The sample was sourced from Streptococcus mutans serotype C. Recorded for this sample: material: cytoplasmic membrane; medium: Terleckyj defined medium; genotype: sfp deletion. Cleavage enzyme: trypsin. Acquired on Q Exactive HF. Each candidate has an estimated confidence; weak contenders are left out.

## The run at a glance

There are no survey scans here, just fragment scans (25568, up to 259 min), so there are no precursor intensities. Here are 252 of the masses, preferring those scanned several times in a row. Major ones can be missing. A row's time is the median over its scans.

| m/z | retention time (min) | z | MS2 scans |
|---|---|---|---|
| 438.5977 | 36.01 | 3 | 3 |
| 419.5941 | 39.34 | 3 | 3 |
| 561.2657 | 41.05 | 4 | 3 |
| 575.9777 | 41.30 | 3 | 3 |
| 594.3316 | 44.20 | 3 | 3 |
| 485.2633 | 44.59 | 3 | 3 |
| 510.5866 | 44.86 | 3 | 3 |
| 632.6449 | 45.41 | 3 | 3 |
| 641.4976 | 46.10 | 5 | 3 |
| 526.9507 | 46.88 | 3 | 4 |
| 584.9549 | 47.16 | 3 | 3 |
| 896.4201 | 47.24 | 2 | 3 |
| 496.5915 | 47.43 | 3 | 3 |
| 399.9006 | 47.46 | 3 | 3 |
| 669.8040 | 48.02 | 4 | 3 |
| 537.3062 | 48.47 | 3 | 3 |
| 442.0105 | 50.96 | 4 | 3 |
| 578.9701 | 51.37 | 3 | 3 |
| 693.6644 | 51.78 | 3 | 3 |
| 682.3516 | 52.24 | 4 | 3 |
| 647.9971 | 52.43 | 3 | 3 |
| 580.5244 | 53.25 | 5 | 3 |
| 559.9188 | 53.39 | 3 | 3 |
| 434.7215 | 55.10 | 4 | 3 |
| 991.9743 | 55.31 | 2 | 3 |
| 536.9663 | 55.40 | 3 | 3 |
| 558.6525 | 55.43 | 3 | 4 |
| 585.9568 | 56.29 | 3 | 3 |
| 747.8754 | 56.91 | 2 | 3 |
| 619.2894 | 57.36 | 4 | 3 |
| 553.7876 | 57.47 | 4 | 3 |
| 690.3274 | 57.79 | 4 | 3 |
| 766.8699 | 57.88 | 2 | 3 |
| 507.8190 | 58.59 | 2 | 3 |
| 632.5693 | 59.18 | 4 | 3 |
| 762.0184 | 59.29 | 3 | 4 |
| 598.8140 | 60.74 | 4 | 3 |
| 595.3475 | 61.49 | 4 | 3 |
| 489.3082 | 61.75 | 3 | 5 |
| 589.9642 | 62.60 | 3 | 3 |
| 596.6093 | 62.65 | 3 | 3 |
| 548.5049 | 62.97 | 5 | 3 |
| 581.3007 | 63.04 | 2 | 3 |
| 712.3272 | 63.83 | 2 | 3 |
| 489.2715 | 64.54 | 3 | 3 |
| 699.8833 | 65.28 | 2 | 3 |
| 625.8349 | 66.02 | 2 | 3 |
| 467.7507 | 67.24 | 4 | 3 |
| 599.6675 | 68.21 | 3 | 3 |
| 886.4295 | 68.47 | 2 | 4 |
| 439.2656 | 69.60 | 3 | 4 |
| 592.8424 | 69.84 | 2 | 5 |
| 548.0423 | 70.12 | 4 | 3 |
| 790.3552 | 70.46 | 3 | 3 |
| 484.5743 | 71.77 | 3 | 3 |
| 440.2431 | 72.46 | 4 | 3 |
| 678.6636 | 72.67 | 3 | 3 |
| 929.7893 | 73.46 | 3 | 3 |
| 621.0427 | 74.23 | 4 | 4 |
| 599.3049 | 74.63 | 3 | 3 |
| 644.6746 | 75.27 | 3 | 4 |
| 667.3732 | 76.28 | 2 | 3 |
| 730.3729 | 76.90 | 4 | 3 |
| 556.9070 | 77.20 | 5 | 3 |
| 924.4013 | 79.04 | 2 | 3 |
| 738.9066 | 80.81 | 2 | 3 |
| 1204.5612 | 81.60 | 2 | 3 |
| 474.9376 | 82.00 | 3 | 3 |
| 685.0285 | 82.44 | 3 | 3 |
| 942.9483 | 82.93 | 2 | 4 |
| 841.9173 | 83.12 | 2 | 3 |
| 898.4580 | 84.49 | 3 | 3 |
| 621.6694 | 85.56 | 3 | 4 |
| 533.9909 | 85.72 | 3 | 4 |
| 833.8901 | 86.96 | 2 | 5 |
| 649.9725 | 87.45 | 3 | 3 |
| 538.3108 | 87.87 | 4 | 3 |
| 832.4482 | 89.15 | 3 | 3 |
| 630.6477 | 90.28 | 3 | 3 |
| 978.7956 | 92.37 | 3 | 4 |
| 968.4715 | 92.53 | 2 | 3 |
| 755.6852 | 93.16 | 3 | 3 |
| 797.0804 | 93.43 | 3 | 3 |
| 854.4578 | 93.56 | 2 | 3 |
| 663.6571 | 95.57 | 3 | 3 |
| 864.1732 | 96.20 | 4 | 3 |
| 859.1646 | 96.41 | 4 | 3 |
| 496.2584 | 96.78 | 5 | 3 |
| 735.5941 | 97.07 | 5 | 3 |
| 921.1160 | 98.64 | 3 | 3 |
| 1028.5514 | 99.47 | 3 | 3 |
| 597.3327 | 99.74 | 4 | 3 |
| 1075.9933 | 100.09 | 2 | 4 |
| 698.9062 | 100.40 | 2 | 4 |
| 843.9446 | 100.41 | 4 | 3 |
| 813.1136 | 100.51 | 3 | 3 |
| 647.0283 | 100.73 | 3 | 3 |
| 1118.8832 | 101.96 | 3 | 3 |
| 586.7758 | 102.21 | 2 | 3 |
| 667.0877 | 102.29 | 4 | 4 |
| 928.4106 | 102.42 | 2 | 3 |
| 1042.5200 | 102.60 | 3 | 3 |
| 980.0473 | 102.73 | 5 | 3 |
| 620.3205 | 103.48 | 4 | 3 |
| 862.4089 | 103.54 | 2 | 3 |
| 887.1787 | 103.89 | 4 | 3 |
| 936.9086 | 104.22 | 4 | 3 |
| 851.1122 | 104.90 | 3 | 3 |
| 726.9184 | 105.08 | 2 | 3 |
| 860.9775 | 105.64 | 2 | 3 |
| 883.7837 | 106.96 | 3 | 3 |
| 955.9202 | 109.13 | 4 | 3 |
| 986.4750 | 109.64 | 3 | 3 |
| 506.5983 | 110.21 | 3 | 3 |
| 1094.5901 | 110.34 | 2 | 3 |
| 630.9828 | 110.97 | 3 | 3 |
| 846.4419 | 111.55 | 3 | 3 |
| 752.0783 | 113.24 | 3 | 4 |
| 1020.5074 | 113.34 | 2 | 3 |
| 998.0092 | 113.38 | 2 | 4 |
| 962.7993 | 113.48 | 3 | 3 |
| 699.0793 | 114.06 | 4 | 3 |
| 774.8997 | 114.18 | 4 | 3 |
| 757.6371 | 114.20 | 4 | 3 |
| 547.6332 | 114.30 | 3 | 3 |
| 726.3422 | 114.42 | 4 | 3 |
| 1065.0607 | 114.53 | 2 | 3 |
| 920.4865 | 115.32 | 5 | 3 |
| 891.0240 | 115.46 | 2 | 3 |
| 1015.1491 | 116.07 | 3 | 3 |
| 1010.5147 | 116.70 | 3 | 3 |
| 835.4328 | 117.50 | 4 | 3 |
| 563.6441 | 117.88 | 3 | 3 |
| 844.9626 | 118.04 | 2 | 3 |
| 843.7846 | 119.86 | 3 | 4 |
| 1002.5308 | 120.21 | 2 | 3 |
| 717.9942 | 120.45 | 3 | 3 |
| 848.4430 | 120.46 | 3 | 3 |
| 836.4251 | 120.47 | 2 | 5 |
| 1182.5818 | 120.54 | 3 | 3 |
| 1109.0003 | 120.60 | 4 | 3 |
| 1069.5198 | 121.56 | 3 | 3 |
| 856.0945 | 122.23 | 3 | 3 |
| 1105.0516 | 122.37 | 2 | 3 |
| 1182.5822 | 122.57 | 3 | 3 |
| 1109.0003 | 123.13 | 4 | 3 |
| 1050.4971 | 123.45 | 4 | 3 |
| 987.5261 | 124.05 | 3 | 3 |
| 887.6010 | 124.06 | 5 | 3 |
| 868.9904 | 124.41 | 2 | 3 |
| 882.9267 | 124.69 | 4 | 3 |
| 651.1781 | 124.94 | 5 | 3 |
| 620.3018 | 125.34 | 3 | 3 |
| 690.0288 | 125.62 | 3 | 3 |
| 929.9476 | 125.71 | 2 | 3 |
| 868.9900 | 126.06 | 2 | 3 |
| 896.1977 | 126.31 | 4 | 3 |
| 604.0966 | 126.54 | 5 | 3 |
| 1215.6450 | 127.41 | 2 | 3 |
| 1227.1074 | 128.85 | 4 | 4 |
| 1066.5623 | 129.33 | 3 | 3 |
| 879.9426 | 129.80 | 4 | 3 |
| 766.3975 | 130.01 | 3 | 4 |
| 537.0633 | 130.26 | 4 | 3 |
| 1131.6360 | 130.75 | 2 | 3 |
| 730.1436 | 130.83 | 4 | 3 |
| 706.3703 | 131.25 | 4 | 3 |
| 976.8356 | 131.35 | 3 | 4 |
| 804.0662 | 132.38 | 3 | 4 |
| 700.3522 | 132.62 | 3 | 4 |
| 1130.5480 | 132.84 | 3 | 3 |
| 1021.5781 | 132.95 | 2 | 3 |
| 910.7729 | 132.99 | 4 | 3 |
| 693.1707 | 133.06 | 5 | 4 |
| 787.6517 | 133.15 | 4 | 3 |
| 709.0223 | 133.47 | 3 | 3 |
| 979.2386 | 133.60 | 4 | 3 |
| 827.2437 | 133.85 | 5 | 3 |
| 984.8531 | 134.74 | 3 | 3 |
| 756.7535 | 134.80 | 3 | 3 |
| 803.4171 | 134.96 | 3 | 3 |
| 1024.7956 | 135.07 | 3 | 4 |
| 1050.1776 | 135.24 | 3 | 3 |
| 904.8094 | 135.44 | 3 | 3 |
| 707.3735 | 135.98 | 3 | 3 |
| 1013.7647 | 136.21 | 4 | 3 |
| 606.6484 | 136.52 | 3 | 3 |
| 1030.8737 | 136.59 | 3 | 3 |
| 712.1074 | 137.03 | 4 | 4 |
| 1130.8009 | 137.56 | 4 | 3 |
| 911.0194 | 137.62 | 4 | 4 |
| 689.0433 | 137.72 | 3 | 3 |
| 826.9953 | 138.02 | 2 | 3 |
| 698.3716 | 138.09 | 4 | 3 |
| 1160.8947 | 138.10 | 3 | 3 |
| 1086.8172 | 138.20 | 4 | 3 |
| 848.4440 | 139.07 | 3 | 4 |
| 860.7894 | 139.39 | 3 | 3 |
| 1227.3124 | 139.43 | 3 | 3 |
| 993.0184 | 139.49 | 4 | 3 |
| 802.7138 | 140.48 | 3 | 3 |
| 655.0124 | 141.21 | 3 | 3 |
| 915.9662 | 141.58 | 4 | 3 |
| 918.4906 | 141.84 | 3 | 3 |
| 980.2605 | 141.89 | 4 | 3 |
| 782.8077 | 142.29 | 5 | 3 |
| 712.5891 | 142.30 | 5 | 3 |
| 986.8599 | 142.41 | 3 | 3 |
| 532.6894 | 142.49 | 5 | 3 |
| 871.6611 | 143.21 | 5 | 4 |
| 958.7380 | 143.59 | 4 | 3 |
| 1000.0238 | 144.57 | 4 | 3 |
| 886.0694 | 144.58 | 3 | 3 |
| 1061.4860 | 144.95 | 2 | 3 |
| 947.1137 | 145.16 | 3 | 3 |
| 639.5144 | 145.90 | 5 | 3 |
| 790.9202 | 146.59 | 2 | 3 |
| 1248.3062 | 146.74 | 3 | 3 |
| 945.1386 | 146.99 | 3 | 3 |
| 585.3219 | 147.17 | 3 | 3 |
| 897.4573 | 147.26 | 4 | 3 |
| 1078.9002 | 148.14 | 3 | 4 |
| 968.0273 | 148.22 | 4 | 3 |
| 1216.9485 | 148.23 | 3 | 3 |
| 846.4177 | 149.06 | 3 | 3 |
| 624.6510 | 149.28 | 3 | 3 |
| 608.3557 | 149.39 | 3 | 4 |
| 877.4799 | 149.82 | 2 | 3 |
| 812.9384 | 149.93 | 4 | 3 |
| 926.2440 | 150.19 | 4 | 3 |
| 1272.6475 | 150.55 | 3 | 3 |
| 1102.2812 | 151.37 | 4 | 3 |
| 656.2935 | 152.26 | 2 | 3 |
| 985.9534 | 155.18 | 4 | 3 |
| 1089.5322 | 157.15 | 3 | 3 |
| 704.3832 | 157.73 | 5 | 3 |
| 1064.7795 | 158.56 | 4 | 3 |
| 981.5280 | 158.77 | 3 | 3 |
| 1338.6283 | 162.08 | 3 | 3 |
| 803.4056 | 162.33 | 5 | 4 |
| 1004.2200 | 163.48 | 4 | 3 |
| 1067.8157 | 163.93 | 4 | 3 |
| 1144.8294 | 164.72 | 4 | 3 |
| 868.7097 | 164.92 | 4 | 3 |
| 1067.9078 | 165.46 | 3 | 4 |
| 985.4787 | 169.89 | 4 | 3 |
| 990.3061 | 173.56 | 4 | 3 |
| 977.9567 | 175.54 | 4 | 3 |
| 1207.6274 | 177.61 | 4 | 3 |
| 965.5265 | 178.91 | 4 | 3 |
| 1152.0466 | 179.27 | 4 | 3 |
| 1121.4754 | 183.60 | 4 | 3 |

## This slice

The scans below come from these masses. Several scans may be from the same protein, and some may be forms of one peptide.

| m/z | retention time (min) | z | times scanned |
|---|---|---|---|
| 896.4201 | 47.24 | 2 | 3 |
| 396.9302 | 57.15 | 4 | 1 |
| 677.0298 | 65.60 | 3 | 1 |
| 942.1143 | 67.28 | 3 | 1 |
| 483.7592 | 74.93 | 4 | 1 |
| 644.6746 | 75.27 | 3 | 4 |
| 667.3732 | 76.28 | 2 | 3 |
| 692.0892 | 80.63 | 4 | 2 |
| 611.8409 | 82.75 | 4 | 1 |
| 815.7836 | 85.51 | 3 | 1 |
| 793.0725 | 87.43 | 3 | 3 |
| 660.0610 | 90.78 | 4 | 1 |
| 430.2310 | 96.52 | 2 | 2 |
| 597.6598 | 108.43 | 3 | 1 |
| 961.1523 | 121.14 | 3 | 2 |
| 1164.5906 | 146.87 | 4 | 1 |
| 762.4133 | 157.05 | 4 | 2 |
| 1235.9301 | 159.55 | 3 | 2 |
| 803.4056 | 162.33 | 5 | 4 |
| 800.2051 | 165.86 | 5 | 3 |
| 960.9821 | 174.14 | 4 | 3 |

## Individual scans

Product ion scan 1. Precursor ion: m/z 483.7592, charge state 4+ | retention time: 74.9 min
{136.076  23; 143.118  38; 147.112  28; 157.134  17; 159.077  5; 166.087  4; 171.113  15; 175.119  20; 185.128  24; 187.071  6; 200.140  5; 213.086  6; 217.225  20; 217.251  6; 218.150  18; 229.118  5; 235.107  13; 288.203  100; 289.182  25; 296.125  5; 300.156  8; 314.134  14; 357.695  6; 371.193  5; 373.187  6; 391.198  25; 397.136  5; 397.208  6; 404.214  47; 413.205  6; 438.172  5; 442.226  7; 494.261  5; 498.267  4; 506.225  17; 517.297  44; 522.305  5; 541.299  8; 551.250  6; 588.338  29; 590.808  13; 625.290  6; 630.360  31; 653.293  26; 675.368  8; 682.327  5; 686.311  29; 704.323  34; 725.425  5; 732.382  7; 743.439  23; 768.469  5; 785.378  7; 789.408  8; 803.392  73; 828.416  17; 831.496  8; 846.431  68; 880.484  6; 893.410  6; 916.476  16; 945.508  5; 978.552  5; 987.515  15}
Leading candidate: DFKPDTVIAVGGGSALDAAK
Confidence in the match: confident, 99%
Protein: Aldehyde-alcohol dehydrogenase (adhE, A0AAX1K2M4)
Peak labels: 147.11 [y1], 218.15 [y2], 404.21 [y4], 517.30 [y5], 588.34 [y6], 675.37 [y7], 732.38 [y8], 789.41 [y9], 846.43 [y10], 945.51 [y11], 391.20 [b3], 704.32 [b6], 803.39 [b7], 916.48 [b8], 987.52 [b9], 494.26 [b9++], 200.14 [y2-H2O], 357.70 [y8-H2O++], 828.42 [y10-H2O], 373.19 [b3-H2O], 686.31 [b6-H2O], 785.38 [b7-H2O], 235.11 [a2], 143.12 [internal AV-CO], 157.13 [internal IA-CO], 159.08 [internal SA], 171.11 [internal AV], 185.13 [internal IA], 187.07 [internal DA], 213.09 [internal PD], 229.12 [internal LD], 296.13 [internal PDT-H2O], 300.16 [internal ALD], 314.13 [internal PDT], 371.19 [internal ALDA], 413.21 [internal PDTV], 442.23 [internal KPDT]

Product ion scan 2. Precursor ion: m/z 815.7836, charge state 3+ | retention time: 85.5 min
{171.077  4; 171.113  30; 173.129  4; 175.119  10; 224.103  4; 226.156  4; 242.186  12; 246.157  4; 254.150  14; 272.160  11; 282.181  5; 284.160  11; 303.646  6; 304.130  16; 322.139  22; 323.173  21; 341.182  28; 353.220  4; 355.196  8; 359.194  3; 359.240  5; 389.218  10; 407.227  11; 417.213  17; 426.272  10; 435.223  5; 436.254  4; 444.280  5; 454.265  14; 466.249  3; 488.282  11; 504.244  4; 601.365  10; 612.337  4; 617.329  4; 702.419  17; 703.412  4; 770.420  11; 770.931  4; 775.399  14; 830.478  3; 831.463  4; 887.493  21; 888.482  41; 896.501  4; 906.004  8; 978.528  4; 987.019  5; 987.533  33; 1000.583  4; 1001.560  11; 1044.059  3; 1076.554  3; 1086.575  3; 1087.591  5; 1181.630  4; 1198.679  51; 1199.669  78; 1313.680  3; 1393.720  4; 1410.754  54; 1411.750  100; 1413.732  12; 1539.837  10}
Leading candidate: VATSIYGTIKPDPTLGQ(deam)TIEIAR
Confidence in the match: probable, 95%
Protein: Aldehyde-alcohol dehydrogenase (adhE, A0AAX1K2M4)
Peak labels: 175.12 [y1], 246.16 [y2], 359.24 [y3], 488.28 [y4], 601.37 [y5], 702.42 [y6], 831.46 [y7], 888.48 [y8], 1001.56 [y9], 1199.67 [y11], 1411.75 [y13], 1539.84 [y14], 770.42 [y14++], 906.00 [y17++], 987.53 [y18++], 1087.59 [y20++], 171.11 [b2], 272.16 [b3], 359.19 [b4], 1044.06 [b20++], 407.23 [y7-H2O++], 1393.72 [y13-H2O], 978.53 [y18-H2O++], 254.15 [b3-H2O], 341.18 [b4-H2O], 454.27 [b5-H2O], 617.33 [b6-H2O], 775.40 [b8-H2O], 770.93 [b15-NH3++], 226.16 [internal KP], 242.19 [internal IK], 304.13 [internal YGT-H2O], 322.14 [internal YGT], 435.22 [internal IYGT]

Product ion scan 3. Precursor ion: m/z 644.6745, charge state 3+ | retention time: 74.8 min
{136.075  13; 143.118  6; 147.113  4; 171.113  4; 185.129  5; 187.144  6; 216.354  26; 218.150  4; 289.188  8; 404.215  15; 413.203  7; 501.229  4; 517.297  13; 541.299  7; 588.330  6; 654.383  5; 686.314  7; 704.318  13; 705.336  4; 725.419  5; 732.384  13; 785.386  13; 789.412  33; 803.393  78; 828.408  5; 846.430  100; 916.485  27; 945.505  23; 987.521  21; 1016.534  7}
The same neutral mass as scan 1, at another charge and at about the same time. Recurring here: that scan's y2, y4, y5, y6, y8, y9, y10 and y11.
Leading candidate: DFKPDTVIAVGGGSALDAAK
Confidence in the match: confident, 99%
Protein: Aldehyde-alcohol dehydrogenase (adhE, A0AAX1K2M4)
Peak labels: 147.11 [y1], 218.15 [y2], 289.19 [y3], 404.22 [y4], 517.30 [y5], 588.33 [y6], 732.38 [y8], 789.41 [y9], 846.43 [y10], 945.51 [y11], 1016.53 [y12], 704.32 [b6], 803.39 [b7], 916.49 [b8], 987.52 [b9], 828.41 [y10-H2O], 686.31 [b6-H2O], 785.39 [b7-H2O], 143.12 [internal AV-CO], 171.11 [internal AV], 185.13 [internal IA], 413.20 [internal PDTV]

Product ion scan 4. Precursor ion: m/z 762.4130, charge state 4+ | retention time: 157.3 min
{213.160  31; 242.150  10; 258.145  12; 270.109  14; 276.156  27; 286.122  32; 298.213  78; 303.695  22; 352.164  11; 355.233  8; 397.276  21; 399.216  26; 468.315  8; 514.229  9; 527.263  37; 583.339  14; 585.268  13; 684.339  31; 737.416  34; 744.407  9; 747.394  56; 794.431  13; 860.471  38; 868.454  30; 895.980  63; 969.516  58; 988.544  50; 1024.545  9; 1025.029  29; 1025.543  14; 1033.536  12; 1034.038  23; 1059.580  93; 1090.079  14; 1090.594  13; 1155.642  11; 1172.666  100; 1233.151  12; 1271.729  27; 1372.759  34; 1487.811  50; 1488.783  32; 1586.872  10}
Leading candidate: AIIVADPGMLQFGFVDTVLAQLSLRDEK
Confidence in the match: confident, 99%
Protein: Aldehyde-alcohol dehydrogenase (adhE, A0AAX1K2M4)
Peak labels: 276.16 [y2], 747.39 [y6], 860.47 [y7], 988.54 [y8], 1059.58 [y9], 1172.67 [y10], 1271.73 [y11], 1372.76 [y12], 1487.81 [y13], 744.41 [y13++], 1586.87 [y14], 895.98 [y16++], 969.52 [y17++], 1033.54 [y18++], 1090.08 [y19++], 298.21 [b3], 397.28 [b4], 468.32 [b5], 583.34 [b6], 737.42 [b8], 868.45 [b9], 258.15 [y2-H2O], 1155.64 [y10-NH3], 1024.55 [y18-H2O++], 1025.03 [y18-NH3++], 213.16 [internal IV], 242.15 [internal LQ], 270.11 [internal DPG], 286.12 [internal PGM], 352.16 [internal FGF], 527.26 [internal PGMLQ], 1034.04 [y18++ isotope]

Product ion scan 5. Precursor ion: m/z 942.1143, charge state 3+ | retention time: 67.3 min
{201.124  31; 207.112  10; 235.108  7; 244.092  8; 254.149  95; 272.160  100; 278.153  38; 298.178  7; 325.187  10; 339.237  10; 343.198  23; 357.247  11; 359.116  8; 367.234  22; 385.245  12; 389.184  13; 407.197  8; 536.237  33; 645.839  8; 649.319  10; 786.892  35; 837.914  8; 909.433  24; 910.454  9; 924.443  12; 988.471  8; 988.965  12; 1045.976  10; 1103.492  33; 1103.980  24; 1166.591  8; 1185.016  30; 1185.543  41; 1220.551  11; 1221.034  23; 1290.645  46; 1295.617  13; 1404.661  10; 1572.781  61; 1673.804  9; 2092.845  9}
Leading candidate: LASLAYDDQC(pam)TPANPRQPYIEEMK
Confidence in the match: probable, 90%
Protein: Aldehyde-alcohol dehydrogenase (adhE, A0AAX1K2M4)
Peak labels: 278.15 [y2], 407.20 [y3], 536.24 [y4], 649.32 [y5], 909.43 [y7], 1290.65 [y10], 645.84 [y10++], 1572.78 [y13], 786.89 [y13++], 1673.80 [y14], 924.44 [y15++], 988.47 [y16++], 1045.98 [y17++], 1103.49 [y18++], 1185.02 [y19++], 1220.55 [y20++], 272.16 [b3], 385.25 [b4], 389.18 [y3-H2O], 254.15 [b3-H2O], 367.23 [b4-H2O], 357.25 [a4], 201.12 [internal SL], 207.11 [internal AY-CO], 235.11 [internal AY], 244.09 [internal DQ], 343.20 [internal ASLA], 359.12 [internal DDQ], 988.97 [y16++ isotope]

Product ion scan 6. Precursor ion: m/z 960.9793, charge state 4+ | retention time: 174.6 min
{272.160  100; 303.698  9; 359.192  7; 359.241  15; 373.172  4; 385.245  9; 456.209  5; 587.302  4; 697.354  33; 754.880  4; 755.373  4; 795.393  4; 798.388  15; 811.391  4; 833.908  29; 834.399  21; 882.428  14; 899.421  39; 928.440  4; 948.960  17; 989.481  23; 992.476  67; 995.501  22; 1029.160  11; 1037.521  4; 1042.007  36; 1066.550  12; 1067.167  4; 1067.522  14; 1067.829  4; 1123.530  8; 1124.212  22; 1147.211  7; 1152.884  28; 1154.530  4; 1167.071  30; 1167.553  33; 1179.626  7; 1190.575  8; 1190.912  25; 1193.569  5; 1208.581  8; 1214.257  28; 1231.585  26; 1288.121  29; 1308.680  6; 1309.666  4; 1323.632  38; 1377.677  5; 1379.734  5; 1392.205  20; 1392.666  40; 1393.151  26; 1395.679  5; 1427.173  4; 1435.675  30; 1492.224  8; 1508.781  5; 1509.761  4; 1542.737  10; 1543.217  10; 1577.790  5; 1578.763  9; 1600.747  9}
Leading candidate: TVALSGLDTLSHALESYVSVMASDFTRPWSMEAIR
Confidence in the match: confident, 99%
Protein: Aldehyde-alcohol dehydrogenase (adhE, A0AAX1K2M4)
Peak labels: 359.24 [y3], 989.48 [y8], 697.35 [y11++], 754.88 [y12++], 798.39 [y13++], 833.91 [y14++], 899.42 [y15++], 948.96 [y16++], 992.48 [y17++], 1042.01 [y18++], 1123.53 [y19++], 1231.59 [y21++], 1288.12 [y22++], 1323.63 [y23++], 928.44 [y24+++], 1435.68 [y25++], 1492.22 [y26++], 1542.74 [y27++], 1067.17 [y28+++], 1152.88 [y31+++], 1190.58 [y32+++], 1214.26 [y33+++], 272.16 [b3], 385.25 [b4], 1379.73 [b14], 1508.78 [b15], 1167.07 [b23++], 1578.76 [y13-NH3], 1427.17 [y25-NH3++], 1577.79 [b16-H2O], 373.17 [internal SGLD], 1190.91 [y32+++ isotope]

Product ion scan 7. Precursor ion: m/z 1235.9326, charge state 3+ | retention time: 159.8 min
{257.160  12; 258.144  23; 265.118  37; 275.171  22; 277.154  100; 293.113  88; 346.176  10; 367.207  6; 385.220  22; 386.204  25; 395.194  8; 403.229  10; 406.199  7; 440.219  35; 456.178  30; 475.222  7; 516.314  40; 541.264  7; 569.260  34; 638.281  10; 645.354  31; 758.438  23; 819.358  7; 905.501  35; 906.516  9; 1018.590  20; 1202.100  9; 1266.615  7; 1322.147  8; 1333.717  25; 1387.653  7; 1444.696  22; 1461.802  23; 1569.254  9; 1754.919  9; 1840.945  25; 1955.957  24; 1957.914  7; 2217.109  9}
Leading candidate: YIYEYSLDQEADFLDSYEKVSELFLELQQK
Confidence in the match: confident, 99%
Protein: Aldehyde-alcohol dehydrogenase (adhE, A0AAX1K2M4)
Peak labels: 275.17 [y2], 403.23 [y3], 516.31 [y4], 645.35 [y5], 758.44 [y6], 905.50 [y7], 1018.59 [y8], 1333.72 [y11], 1461.80 [y12], 1840.95 [y15], 1387.65 [y23++], 1569.25 [y26++], 277.15 [b2], 440.22 [b3], 569.26 [b4], 819.36 [b6], 257.16 [y2-H2O], 258.14 [y2-NH3], 385.22 [y3-H2O], 386.20 [y3-NH3], 541.26 [a4], 265.12 [internal YE-CO], 293.11 [internal YE], 406.20 [internal IYE], 456.18 [internal YEY]

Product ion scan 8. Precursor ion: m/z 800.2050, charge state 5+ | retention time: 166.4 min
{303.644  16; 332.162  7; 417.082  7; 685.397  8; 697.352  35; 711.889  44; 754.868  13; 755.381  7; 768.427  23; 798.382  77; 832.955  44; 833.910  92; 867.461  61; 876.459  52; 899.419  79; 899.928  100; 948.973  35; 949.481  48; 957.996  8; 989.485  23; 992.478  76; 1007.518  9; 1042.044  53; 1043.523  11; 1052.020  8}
Relative to scan 6, this peptide measures about 156.10 Da heavier. Recurring here: that scan's y8, y11++, y12++, y13++, y14++, y15++, y16++ and y17++.
Leading candidate: RTVALSGLDTLSHALESYVSVMASDFTRPWSMEAIR
Confidence in the match: probable, 90%
Protein: Aldehyde-alcohol dehydrogenase (adhE, A0AAX1K2M4)
Peak labels: 989.49 [y8], 697.35 [y11++], 754.87 [y12++], 798.38 [y13++], 833.91 [y14++], 899.42 [y15++], 948.97 [y16++], 992.48 [y17++], 685.40 [b7], 711.89 [b14++], 768.43 [b15++], 832.96 [b16++], 876.46 [b17++], 958.00 [b18++], 1007.52 [b19++], 867.46 [b17-H2O++], 949.48 [b18-NH3++], 1042.04 [b20-H2O++], 899.93 [y15++ isotope]

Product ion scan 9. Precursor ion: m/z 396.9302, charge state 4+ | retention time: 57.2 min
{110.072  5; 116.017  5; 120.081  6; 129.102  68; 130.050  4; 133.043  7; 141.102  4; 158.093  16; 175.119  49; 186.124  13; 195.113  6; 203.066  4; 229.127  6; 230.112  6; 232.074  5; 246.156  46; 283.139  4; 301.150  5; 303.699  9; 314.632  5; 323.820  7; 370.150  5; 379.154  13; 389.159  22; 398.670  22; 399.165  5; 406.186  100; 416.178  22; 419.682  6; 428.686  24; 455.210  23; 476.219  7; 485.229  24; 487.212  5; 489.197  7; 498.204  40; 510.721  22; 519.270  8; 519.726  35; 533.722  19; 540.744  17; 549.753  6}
Leading candidate: GKDDAELVEALC(cam)AR, carrying a calcium ion in place of two protons (+37.947 Da) at an undetermined site
Confidence in the match: probable, 90%
Protein: Aldehyde-alcohol dehydrogenase (adhE, A0AAX1K2M4)
Peak labels: 175.12 [y1], 246.16 [y2], 406.19 [y3], 519.27 [y4], 379.15 [y6++], 428.69 [y7++], 485.23 [y8++], 549.75 [y9++], 186.12 [b2], 301.15 [b3], 416.18 [b4], 487.21 [b5], 498.20 [b9++], 533.72 [b10++], 158.09 [y1-NH3], 229.13 [y2-NH3], 389.16 [y3-NH3], 370.15 [y6-H2O++], 419.68 [y7-H2O++], 476.22 [y8-H2O++], 540.74 [y9-H2O++], 283.14 [b3-H2O], 489.20 [b9-H2O++], 232.07 [internal C(cam)A], 133.04 [Imm-C(cam)]

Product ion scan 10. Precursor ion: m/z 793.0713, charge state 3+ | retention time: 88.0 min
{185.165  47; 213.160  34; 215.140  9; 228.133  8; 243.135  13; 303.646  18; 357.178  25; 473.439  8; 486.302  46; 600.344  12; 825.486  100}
Leading candidate: LVIENLEDSYNFDPKNPTLR
Confidence in the match: possible, 60%
Protein: Aldehyde-alcohol dehydrogenase (adhE, A0AAX1K2M4), if the peptide is right
Peak labels: 486.30 [y4], 600.34 [y5], 825.49 [y7], 213.16 [b2], 185.17 [a2], 215.14 [internal TL], 228.13 [internal NL], 243.14 [internal IE], 357.18 [internal IEN]

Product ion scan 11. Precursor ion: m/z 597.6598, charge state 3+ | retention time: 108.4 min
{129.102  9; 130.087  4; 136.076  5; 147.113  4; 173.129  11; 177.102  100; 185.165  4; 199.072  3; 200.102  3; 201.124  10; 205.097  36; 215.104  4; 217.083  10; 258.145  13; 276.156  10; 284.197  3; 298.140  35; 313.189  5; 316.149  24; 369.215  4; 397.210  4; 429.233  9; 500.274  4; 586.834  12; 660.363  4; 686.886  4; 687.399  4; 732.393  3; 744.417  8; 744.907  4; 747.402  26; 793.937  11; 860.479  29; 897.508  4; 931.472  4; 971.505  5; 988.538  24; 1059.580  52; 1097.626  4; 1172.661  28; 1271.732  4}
Relative to scan 4, the neutral mass is about 1255.67 Da lighter. Recurring here: scan 4's y2, y6, y7, y8, y9, y10, y11 and y13++.
Leading candidate: GFVDTVLAQLSLRDEK
Confidence in the match: confident, 99%
Protein: Aldehyde-alcohol dehydrogenase (adhE, A0AAX1K2M4)
Peak labels: 147.11 [y1], 276.16 [y2], 660.36 [y5], 747.40 [y6], 860.48 [y7], 988.54 [y8], 1059.58 [y9], 1172.66 [y10], 586.83 [y10++], 1271.73 [y11], 686.89 [y12++], 744.42 [y13++], 793.94 [y14++], 205.10 [b2], 732.39 [b7], 129.10 [y1-H2O], 130.09 [y1-NH3], 258.15 [y2-H2O], 971.51 [y8-NH3], 177.10 [a2], 173.13 [internal TV-CO], 199.07 [internal DT-H2O], 200.10 [internal AQ], 201.12 [internal TV], 215.10 [internal VD], 217.08 [internal DT], 284.20 [internal VLA], 298.14 [internal VDT-H2O], 313.19 [internal LAQ], 316.15 [internal VDT], 429.23 [internal DTVL]

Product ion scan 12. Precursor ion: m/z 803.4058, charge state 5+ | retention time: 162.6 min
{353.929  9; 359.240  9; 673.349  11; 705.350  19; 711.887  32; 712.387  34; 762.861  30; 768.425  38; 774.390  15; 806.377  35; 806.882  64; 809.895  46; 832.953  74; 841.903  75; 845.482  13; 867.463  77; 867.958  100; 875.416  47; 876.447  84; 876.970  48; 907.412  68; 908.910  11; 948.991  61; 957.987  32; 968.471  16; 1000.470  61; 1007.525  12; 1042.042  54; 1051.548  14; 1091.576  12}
Relative to scan 8, this peptide measures about 16.00 Da heavier. Shared peaks include that scan's b14++, b15++, b16++, b17++, b18++ and b19++. Moved by the same mass, divided by the ion's charge: scan 8's y11++ to 705.35, y12++ to 762.86, y13++ to 806.38, y14++ to 841.90, y15++ to 907.41.
Leading candidate: RTVALSGLDTLSHALESYVSVMASDFTRPWSM(ox)EAIR
Confidence in the match: probable, 90%
Protein: Aldehyde-alcohol dehydrogenase (adhE, A0AAX1K2M4)
Peak labels: 359.24 [y3], 705.35 [y11++], 762.86 [y12++], 806.38 [y13++], 841.90 [y14++], 907.41 [y15++], 1000.47 [y17++], 711.89 [b14++], 768.43 [b15++], 832.95 [b16++], 876.45 [b17++], 957.99 [b18++], 1007.53 [b19++], 673.35 [y11-CH4SO++], 809.90 [y14-CH4SO++], 875.42 [y15-CH4SO++], 968.47 [y17-CH4SO++], 867.46 [b17-H2O++], 867.96 [b17-NH3++], 948.99 [b18-H2O++], 1042.04 [b20-H2O++], 1091.58 [b21-H2O++], 712.39 [b14++ isotope], 806.88 [y13++ isotope]

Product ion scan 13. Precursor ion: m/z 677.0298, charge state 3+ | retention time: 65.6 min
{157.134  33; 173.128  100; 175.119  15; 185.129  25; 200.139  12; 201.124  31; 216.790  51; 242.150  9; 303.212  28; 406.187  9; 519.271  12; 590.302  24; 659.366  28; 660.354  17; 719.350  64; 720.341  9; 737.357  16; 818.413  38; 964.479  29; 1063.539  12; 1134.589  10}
Compared with scan 9, the neutral mass is about 444.38 Da heavier. The peaks in common include that scan's y1, y3 and y4.
Leading candidate: ALGLKGKDDAELVEALC(cam)AR
Confidence in the match: probable, 90%
Protein: Aldehyde-alcohol dehydrogenase (adhE, A0AAX1K2M4)
Peak labels: 175.12 [y1], 406.19 [y3], 519.27 [y4], 590.30 [y5], 719.35 [y6], 818.41 [y7], 185.13 [b2], 242.15 [b3], 157.13 [a2]

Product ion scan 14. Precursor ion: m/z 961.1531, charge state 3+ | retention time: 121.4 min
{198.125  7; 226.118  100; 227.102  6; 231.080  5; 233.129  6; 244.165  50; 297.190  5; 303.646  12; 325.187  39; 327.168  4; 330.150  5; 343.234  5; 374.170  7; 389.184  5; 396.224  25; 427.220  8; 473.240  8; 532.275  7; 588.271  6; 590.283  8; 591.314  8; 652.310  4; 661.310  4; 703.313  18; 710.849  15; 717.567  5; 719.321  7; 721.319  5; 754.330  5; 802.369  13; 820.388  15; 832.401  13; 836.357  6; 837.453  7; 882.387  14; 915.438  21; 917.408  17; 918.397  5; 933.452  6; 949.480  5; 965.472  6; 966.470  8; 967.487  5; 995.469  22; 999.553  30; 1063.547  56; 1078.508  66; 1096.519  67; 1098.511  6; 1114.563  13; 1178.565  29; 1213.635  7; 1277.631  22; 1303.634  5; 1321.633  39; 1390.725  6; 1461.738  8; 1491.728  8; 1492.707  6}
Leading candidate: YPLTDYELTPQVAIVDPEFVM(ox)TVPK
Confidence in the match: confident, 98%
Protein: Aldehyde-alcohol dehydrogenase (adhE, A0AAX1K2M4)
Peak labels: 244.17 [y2], 343.23 [y3], 591.31 [y5], 837.45 [y7], 1063.55 [y9], 532.28 [y9++], 1178.57 [y10], 1277.63 [y11], 1390.73 [y12], 1461.74 [y13], 590.28 [b5], 882.39 [b7], 995.47 [b8], 1096.52 [b9], 1321.63 [b11], 1491.73 [b13], 949.48 [y8-NH3], 999.55 [y9-CH4SO], 1078.51 [b9-H2O], 1303.63 [b11-H2O], 233.13 [a2], 198.13 [internal PQ-CO], 226.12 [internal PQ], 227.10 [internal PE], 325.19 [internal PQV], 327.17 [internal TPQ], 374.17 [internal PEF], 396.22 [internal PQVA], 427.22 [internal PLTD], 473.24 [internal PEFV], 719.32 [internal PLTDYE], 721.32 [internal PEFVM(ox)T]

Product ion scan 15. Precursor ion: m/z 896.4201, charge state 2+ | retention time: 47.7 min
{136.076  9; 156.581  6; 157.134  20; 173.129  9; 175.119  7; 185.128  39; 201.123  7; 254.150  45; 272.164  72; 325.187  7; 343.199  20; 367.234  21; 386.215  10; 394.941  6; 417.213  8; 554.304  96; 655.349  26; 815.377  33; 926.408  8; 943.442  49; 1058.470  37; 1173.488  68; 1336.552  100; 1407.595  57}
Leading candidate: LASLAYDDQC(cam)TPANPR
Confidence in the match: confident, 99%
Protein: Aldehyde-alcohol dehydrogenase (adhE, A0AAX1K2M4)
Peak labels: 175.12 [y1], 386.22 [y3], 554.30 [y5], 655.35 [y6], 815.38 [y7], 943.44 [y8], 1058.47 [y9], 1173.49 [y10], 1336.55 [y11], 1407.60 [y12], 185.13 [b2], 272.16 [b3], 926.41 [y8-NH3], 254.15 [b3-H2O], 367.23 [b4-H2O], 157.13 [a2], 173.13 [internal SL-CO], 201.12 [internal SL], 343.20 [internal ASLA], 136.08 [Imm-Y]

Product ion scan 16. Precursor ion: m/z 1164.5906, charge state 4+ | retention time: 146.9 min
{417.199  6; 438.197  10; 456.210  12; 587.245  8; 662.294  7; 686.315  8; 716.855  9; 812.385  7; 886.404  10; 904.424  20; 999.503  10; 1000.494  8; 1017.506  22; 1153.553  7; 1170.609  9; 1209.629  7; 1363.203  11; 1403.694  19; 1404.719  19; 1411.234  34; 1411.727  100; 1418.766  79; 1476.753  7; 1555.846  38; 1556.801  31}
Leading candidate: unassigned

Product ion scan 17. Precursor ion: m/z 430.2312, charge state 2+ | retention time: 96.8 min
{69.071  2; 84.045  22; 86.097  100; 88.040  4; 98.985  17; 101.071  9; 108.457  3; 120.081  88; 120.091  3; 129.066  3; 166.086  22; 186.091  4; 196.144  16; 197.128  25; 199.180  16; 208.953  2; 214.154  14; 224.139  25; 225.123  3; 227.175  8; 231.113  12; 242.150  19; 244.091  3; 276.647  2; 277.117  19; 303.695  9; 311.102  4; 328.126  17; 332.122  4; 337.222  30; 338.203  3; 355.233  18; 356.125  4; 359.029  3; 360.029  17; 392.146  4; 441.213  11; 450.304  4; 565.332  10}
Leading candidate: (pyro)-QLLIDQF
Confidence in the match: probable, 85%
Protein: Aldehyde-alcohol dehydrogenase (adhE, A0AAX1K2M4)
Peak labels: 166.09 [y1], 225.12 [b2], 338.20 [b3], 277.12 [y2-NH3], 392.15 [y3-NH3], 84.05 [a1], 197.13 [a2], 199.18 [internal LL-CO], 227.18 [internal LL], 244.09 [internal DQ], 86.10 [Imm-L/I], 88.04 [Imm-D], 101.07 [Imm-Q], 120.08 [Imm-F]

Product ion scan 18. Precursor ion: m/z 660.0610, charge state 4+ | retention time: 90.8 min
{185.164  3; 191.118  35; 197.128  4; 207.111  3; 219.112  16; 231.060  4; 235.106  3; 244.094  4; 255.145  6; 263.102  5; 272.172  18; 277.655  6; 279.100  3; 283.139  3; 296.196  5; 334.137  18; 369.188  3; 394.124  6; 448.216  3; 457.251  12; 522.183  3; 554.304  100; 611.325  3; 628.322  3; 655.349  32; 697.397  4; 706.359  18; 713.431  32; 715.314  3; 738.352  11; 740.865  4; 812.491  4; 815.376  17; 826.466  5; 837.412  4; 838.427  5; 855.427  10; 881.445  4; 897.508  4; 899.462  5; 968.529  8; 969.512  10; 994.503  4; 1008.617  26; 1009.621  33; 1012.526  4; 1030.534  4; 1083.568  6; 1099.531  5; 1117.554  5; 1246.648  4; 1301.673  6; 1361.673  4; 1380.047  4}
Relative to scan 15, this peptide measures about 845.39 Da heavier. The peaks in common include that scan's y5, y6 and y7. Shifted by that mass: that scan's b2 to 1030.53 (b10 here), b3 to 1117.55 (b11 here).
Leading candidate: AFDAAVDRLASLAYDDQC(cam)TPANPR
Confidence in the match: probable, 90%
Protein: Aldehyde-alcohol dehydrogenase (adhE, A0AAX1K2M4)
Peak labels: 272.17 [y2], 457.25 [y4], 554.30 [y5], 277.66 [y5++], 655.35 [y6], 815.38 [y7], 219.11 [b2], 334.14 [b3], 1030.53 [b10], 1117.55 [b11], 1301.67 [b13], 255.15 [y2-NH3], 369.19 [y3-NH3], 1012.53 [b10-H2O], 191.12 [a2], 207.11 [internal AY-CO], 231.06 [internal DD], 235.11 [internal AY], 244.09 [internal DQ], 263.10 [internal FD], 283.14 [internal PAN], 394.12 [internal YDD], 522.18 [internal YDDQ]

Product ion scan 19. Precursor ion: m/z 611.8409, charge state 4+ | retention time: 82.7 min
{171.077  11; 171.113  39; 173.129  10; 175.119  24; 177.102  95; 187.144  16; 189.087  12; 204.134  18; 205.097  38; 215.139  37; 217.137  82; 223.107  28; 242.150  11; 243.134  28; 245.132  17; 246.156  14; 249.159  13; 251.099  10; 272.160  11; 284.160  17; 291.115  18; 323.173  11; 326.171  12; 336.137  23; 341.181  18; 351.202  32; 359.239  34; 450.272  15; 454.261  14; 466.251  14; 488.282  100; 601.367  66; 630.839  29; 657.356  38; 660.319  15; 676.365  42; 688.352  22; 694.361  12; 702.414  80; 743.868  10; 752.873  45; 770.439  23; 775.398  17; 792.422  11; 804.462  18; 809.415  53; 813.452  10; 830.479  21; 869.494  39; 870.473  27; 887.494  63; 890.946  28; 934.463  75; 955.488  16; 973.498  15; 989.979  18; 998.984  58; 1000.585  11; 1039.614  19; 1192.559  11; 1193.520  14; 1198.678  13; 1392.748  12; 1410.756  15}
Against scan 2, this peptide measures about 0.99 Da lighter. Recurring here: that scan's b2, b3, y1, y2, y3, y4, y5 and y6. Moved by the same mass: that scan's y7 to 830.48, y8 to 887.49, y9 to 1000.59, y11 to 1198.68, y13 to 1410.76.
Leading candidate: VATSIYGTIKPDPTLGQTIEIAR
Confidence in the match: confident, 99%
Protein: Aldehyde-alcohol dehydrogenase (adhE, A0AAX1K2M4)
Peak labels: 175.12 [y1], 246.16 [y2], 359.24 [y3], 488.28 [y4], 601.37 [y5], 702.41 [y6], 830.48 [y7], 887.49 [y8], 1000.59 [y9], 1198.68 [y11], 657.36 [y12++], 1410.76 [y13], 171.11 [b2], 272.16 [b3], 813.45 [y7-NH3], 870.47 [y8-NH3], 1392.75 [y13-H2O], 341.18 [b4-H2O], 454.26 [b5-H2O], 775.40 [b8-H2O]
Apparently also in the isolation window: GFMIESYLEDGRQDKPEVFGK/4 at m/z 612.05, with 204.13 [y2], 205.10 [b2], 336.14 [b3], 351.20 [y3], 450.27 [y4], 676.37 [y6], 804.46 [y7]

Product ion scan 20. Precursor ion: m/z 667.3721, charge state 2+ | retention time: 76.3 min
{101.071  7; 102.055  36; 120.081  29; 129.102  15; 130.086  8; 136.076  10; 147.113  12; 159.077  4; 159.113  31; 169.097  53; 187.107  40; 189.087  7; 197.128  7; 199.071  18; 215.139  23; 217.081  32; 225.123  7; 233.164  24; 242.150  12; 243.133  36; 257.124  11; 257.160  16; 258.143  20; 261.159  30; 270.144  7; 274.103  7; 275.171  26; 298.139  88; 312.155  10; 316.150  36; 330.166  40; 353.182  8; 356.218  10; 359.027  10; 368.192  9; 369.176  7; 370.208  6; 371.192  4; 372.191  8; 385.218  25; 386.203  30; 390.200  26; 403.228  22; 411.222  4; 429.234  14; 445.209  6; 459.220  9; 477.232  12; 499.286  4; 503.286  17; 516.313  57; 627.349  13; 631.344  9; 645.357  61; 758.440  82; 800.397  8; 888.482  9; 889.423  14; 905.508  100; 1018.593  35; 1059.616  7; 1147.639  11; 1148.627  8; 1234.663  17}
Against scan 7, the neutral mass is about 2372.05 Da lighter. Recurring here: that scan's y2, y3, y4, y5, y6, y7 and y8.
Leading candidate: VSELFLELQQK
Confidence in the match: confident, 99%
Protein: Aldehyde-alcohol dehydrogenase (adhE, A0AAX1K2M4)
Peak labels: 147.11 [y1], 275.17 [y2], 403.23 [y3], 516.31 [y4], 645.36 [y5], 758.44 [y6], 905.51 [y7], 1018.59 [y8], 1147.64 [y9], 1234.66 [y10], 187.11 [b2], 316.15 [b3], 429.23 [b4], 129.10 [y1-H2O], 130.09 [y1-NH3], 257.16 [y2-H2O], 258.14 [y2-NH3], 385.22 [y3-H2O], 386.20 [y3-NH3], 499.29 [y4-NH3], 627.35 [y5-H2O], 888.48 [y7-NH3], 169.10 [b2-H2O], 298.14 [b3-H2O], 411.22 [b4-H2O], 159.11 [a2], 189.09 [internal SE-CO], 199.07 [internal SE-H2O], 215.14 [internal EL-CO], 217.08 [internal SE], 225.12 [internal EL-H2O], 233.16 [internal LF-CO], 242.15 [internal LQ], 243.13 [internal EL], 257.12 [internal QQ], 261.16 [internal LF], 312.16 [internal SEL-H2O], 330.17 [internal SEL], 353.18 [internal ELQ-H2O], 356.22 [internal LEL], 370.21 [internal LQQ], 371.19 [internal ELQ], 372.19 [internal ELF-H2O], 390.20 [internal ELF], 477.23 [internal SELF], 503.29 [internal ELFL], 101.07 [Imm-Q], 102.06 [Imm-E], 120.08 [Imm-F]

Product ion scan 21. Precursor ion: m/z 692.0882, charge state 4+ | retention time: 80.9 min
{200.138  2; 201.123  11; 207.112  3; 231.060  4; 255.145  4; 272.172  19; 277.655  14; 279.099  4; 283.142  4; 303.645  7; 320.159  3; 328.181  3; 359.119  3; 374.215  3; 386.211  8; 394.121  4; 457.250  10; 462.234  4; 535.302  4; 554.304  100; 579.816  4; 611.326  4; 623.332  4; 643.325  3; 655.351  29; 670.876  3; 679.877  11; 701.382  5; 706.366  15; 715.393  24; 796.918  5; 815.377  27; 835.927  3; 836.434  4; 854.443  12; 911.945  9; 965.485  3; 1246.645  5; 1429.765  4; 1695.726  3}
Compared with scan 18, the neutral mass is about 128.11 Da heavier. Shared peaks include that scan's y2, y4, y5, y5++, y6 and y7. Shifted by that mass: scan 18's b13 to 1429.77 (b14 here).
Leading candidate: KAFDAAVDRLASLAYDDQC(cam)TPANPR
Confidence in the match: confident, 99%
Protein: Aldehyde-alcohol dehydrogenase (adhE, A0AAX1K2M4)
Peak labels: 272.17 [y2], 386.21 [y3], 457.25 [y4], 554.30 [y5], 277.66 [y5++], 655.35 [y6], 328.18 [y6++], 815.38 [y7], 200.14 [b2], 462.23 [b4], 579.82 [b11++], 623.33 [b12++], 679.88 [b13++], 1429.77 [b14], 715.39 [b14++], 796.92 [b15++], 854.44 [b16++], 911.95 [b17++], 255.15 [y2-NH3], 535.30 [b10-H2O++], 670.88 [b13-H2O++], 201.12 [internal SL], 231.06 [internal DD], 279.10 [internal YD], 283.14 [internal PAN], 359.12 [internal DDQ], 394.12 [internal YDD]

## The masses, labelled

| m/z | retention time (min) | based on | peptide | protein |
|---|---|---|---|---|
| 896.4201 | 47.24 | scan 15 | LASLAYDDQC(cam)TPANPR | adhE |
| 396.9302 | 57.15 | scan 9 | GKDDAELVEALC(cam)AR plus a calcium ion in place of two protons (+37.947 Da), site not determined | adhE |
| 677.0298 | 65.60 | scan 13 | ALGLKGKDDAELVEALC(cam)AR | adhE |
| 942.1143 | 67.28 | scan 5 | LASLAYDDQC(pam)TPANPRQPYIEEMK | adhE |
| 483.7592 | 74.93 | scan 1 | DFKPDTVIAVGGGSALDAAK | adhE |
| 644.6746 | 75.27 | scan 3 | DFKPDTVIAVGGGSALDAAK | adhE |
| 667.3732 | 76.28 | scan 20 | VSELFLELQQK | adhE |
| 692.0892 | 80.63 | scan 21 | KAFDAAVDRLASLAYDDQC(cam)TPANPR | adhE |
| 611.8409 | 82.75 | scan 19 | VATSIYGTIKPDPTLGQTIEIAR | adhE |
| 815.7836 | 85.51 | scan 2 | VATSIYGTIKPDPTLGQ(deam)TIEIAR | adhE |
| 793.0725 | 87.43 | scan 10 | LVIENLEDSYNFDPKNPTLR (uncertain) | adhE, if the peptide is right |
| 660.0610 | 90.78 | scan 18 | AFDAAVDRLASLAYDDQC(cam)TPANPR | adhE |
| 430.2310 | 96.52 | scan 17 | (pyro)-QLLIDQF | adhE |
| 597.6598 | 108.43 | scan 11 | GFVDTVLAQLSLRDEK | adhE |
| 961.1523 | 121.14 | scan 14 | YPLTDYELTPQVAIVDPEFVM(ox)TVPK | adhE |
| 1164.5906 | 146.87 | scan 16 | unlabelled | - |
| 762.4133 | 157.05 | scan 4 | AIIVADPGMLQFGFVDTVLAQLSLRDEK | adhE |
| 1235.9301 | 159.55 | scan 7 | YIYEYSLDQEADFLDSYEKVSELFLELQQK | adhE |
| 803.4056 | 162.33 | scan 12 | RTVALSGLDTLSHALESYVSVMASDFTRPWSM(ox)EAIR | adhE |
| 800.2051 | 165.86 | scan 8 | RTVALSGLDTLSHALESYVSVMASDFTRPWSMEAIR | adhE |
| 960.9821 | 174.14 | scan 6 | TVALSGLDTLSHALESYVSVMASDFTRPWSMEAIR | adhE |

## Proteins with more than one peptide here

- Scans 1, 2, 3, 4, 5, 6, 7, 8, 9, 11, 12, 13, 14, 15, 17, 18, 19, 20 and 21: 16 peptides of Aldehyde-alcohol dehydrogenase (adhE, A0AAX1K2M4). These scans cover residues 491-541, 545-564, 568-597, 644-704, 810-828 and 850-889 of its 889 residues. Scan 10 may belong here too.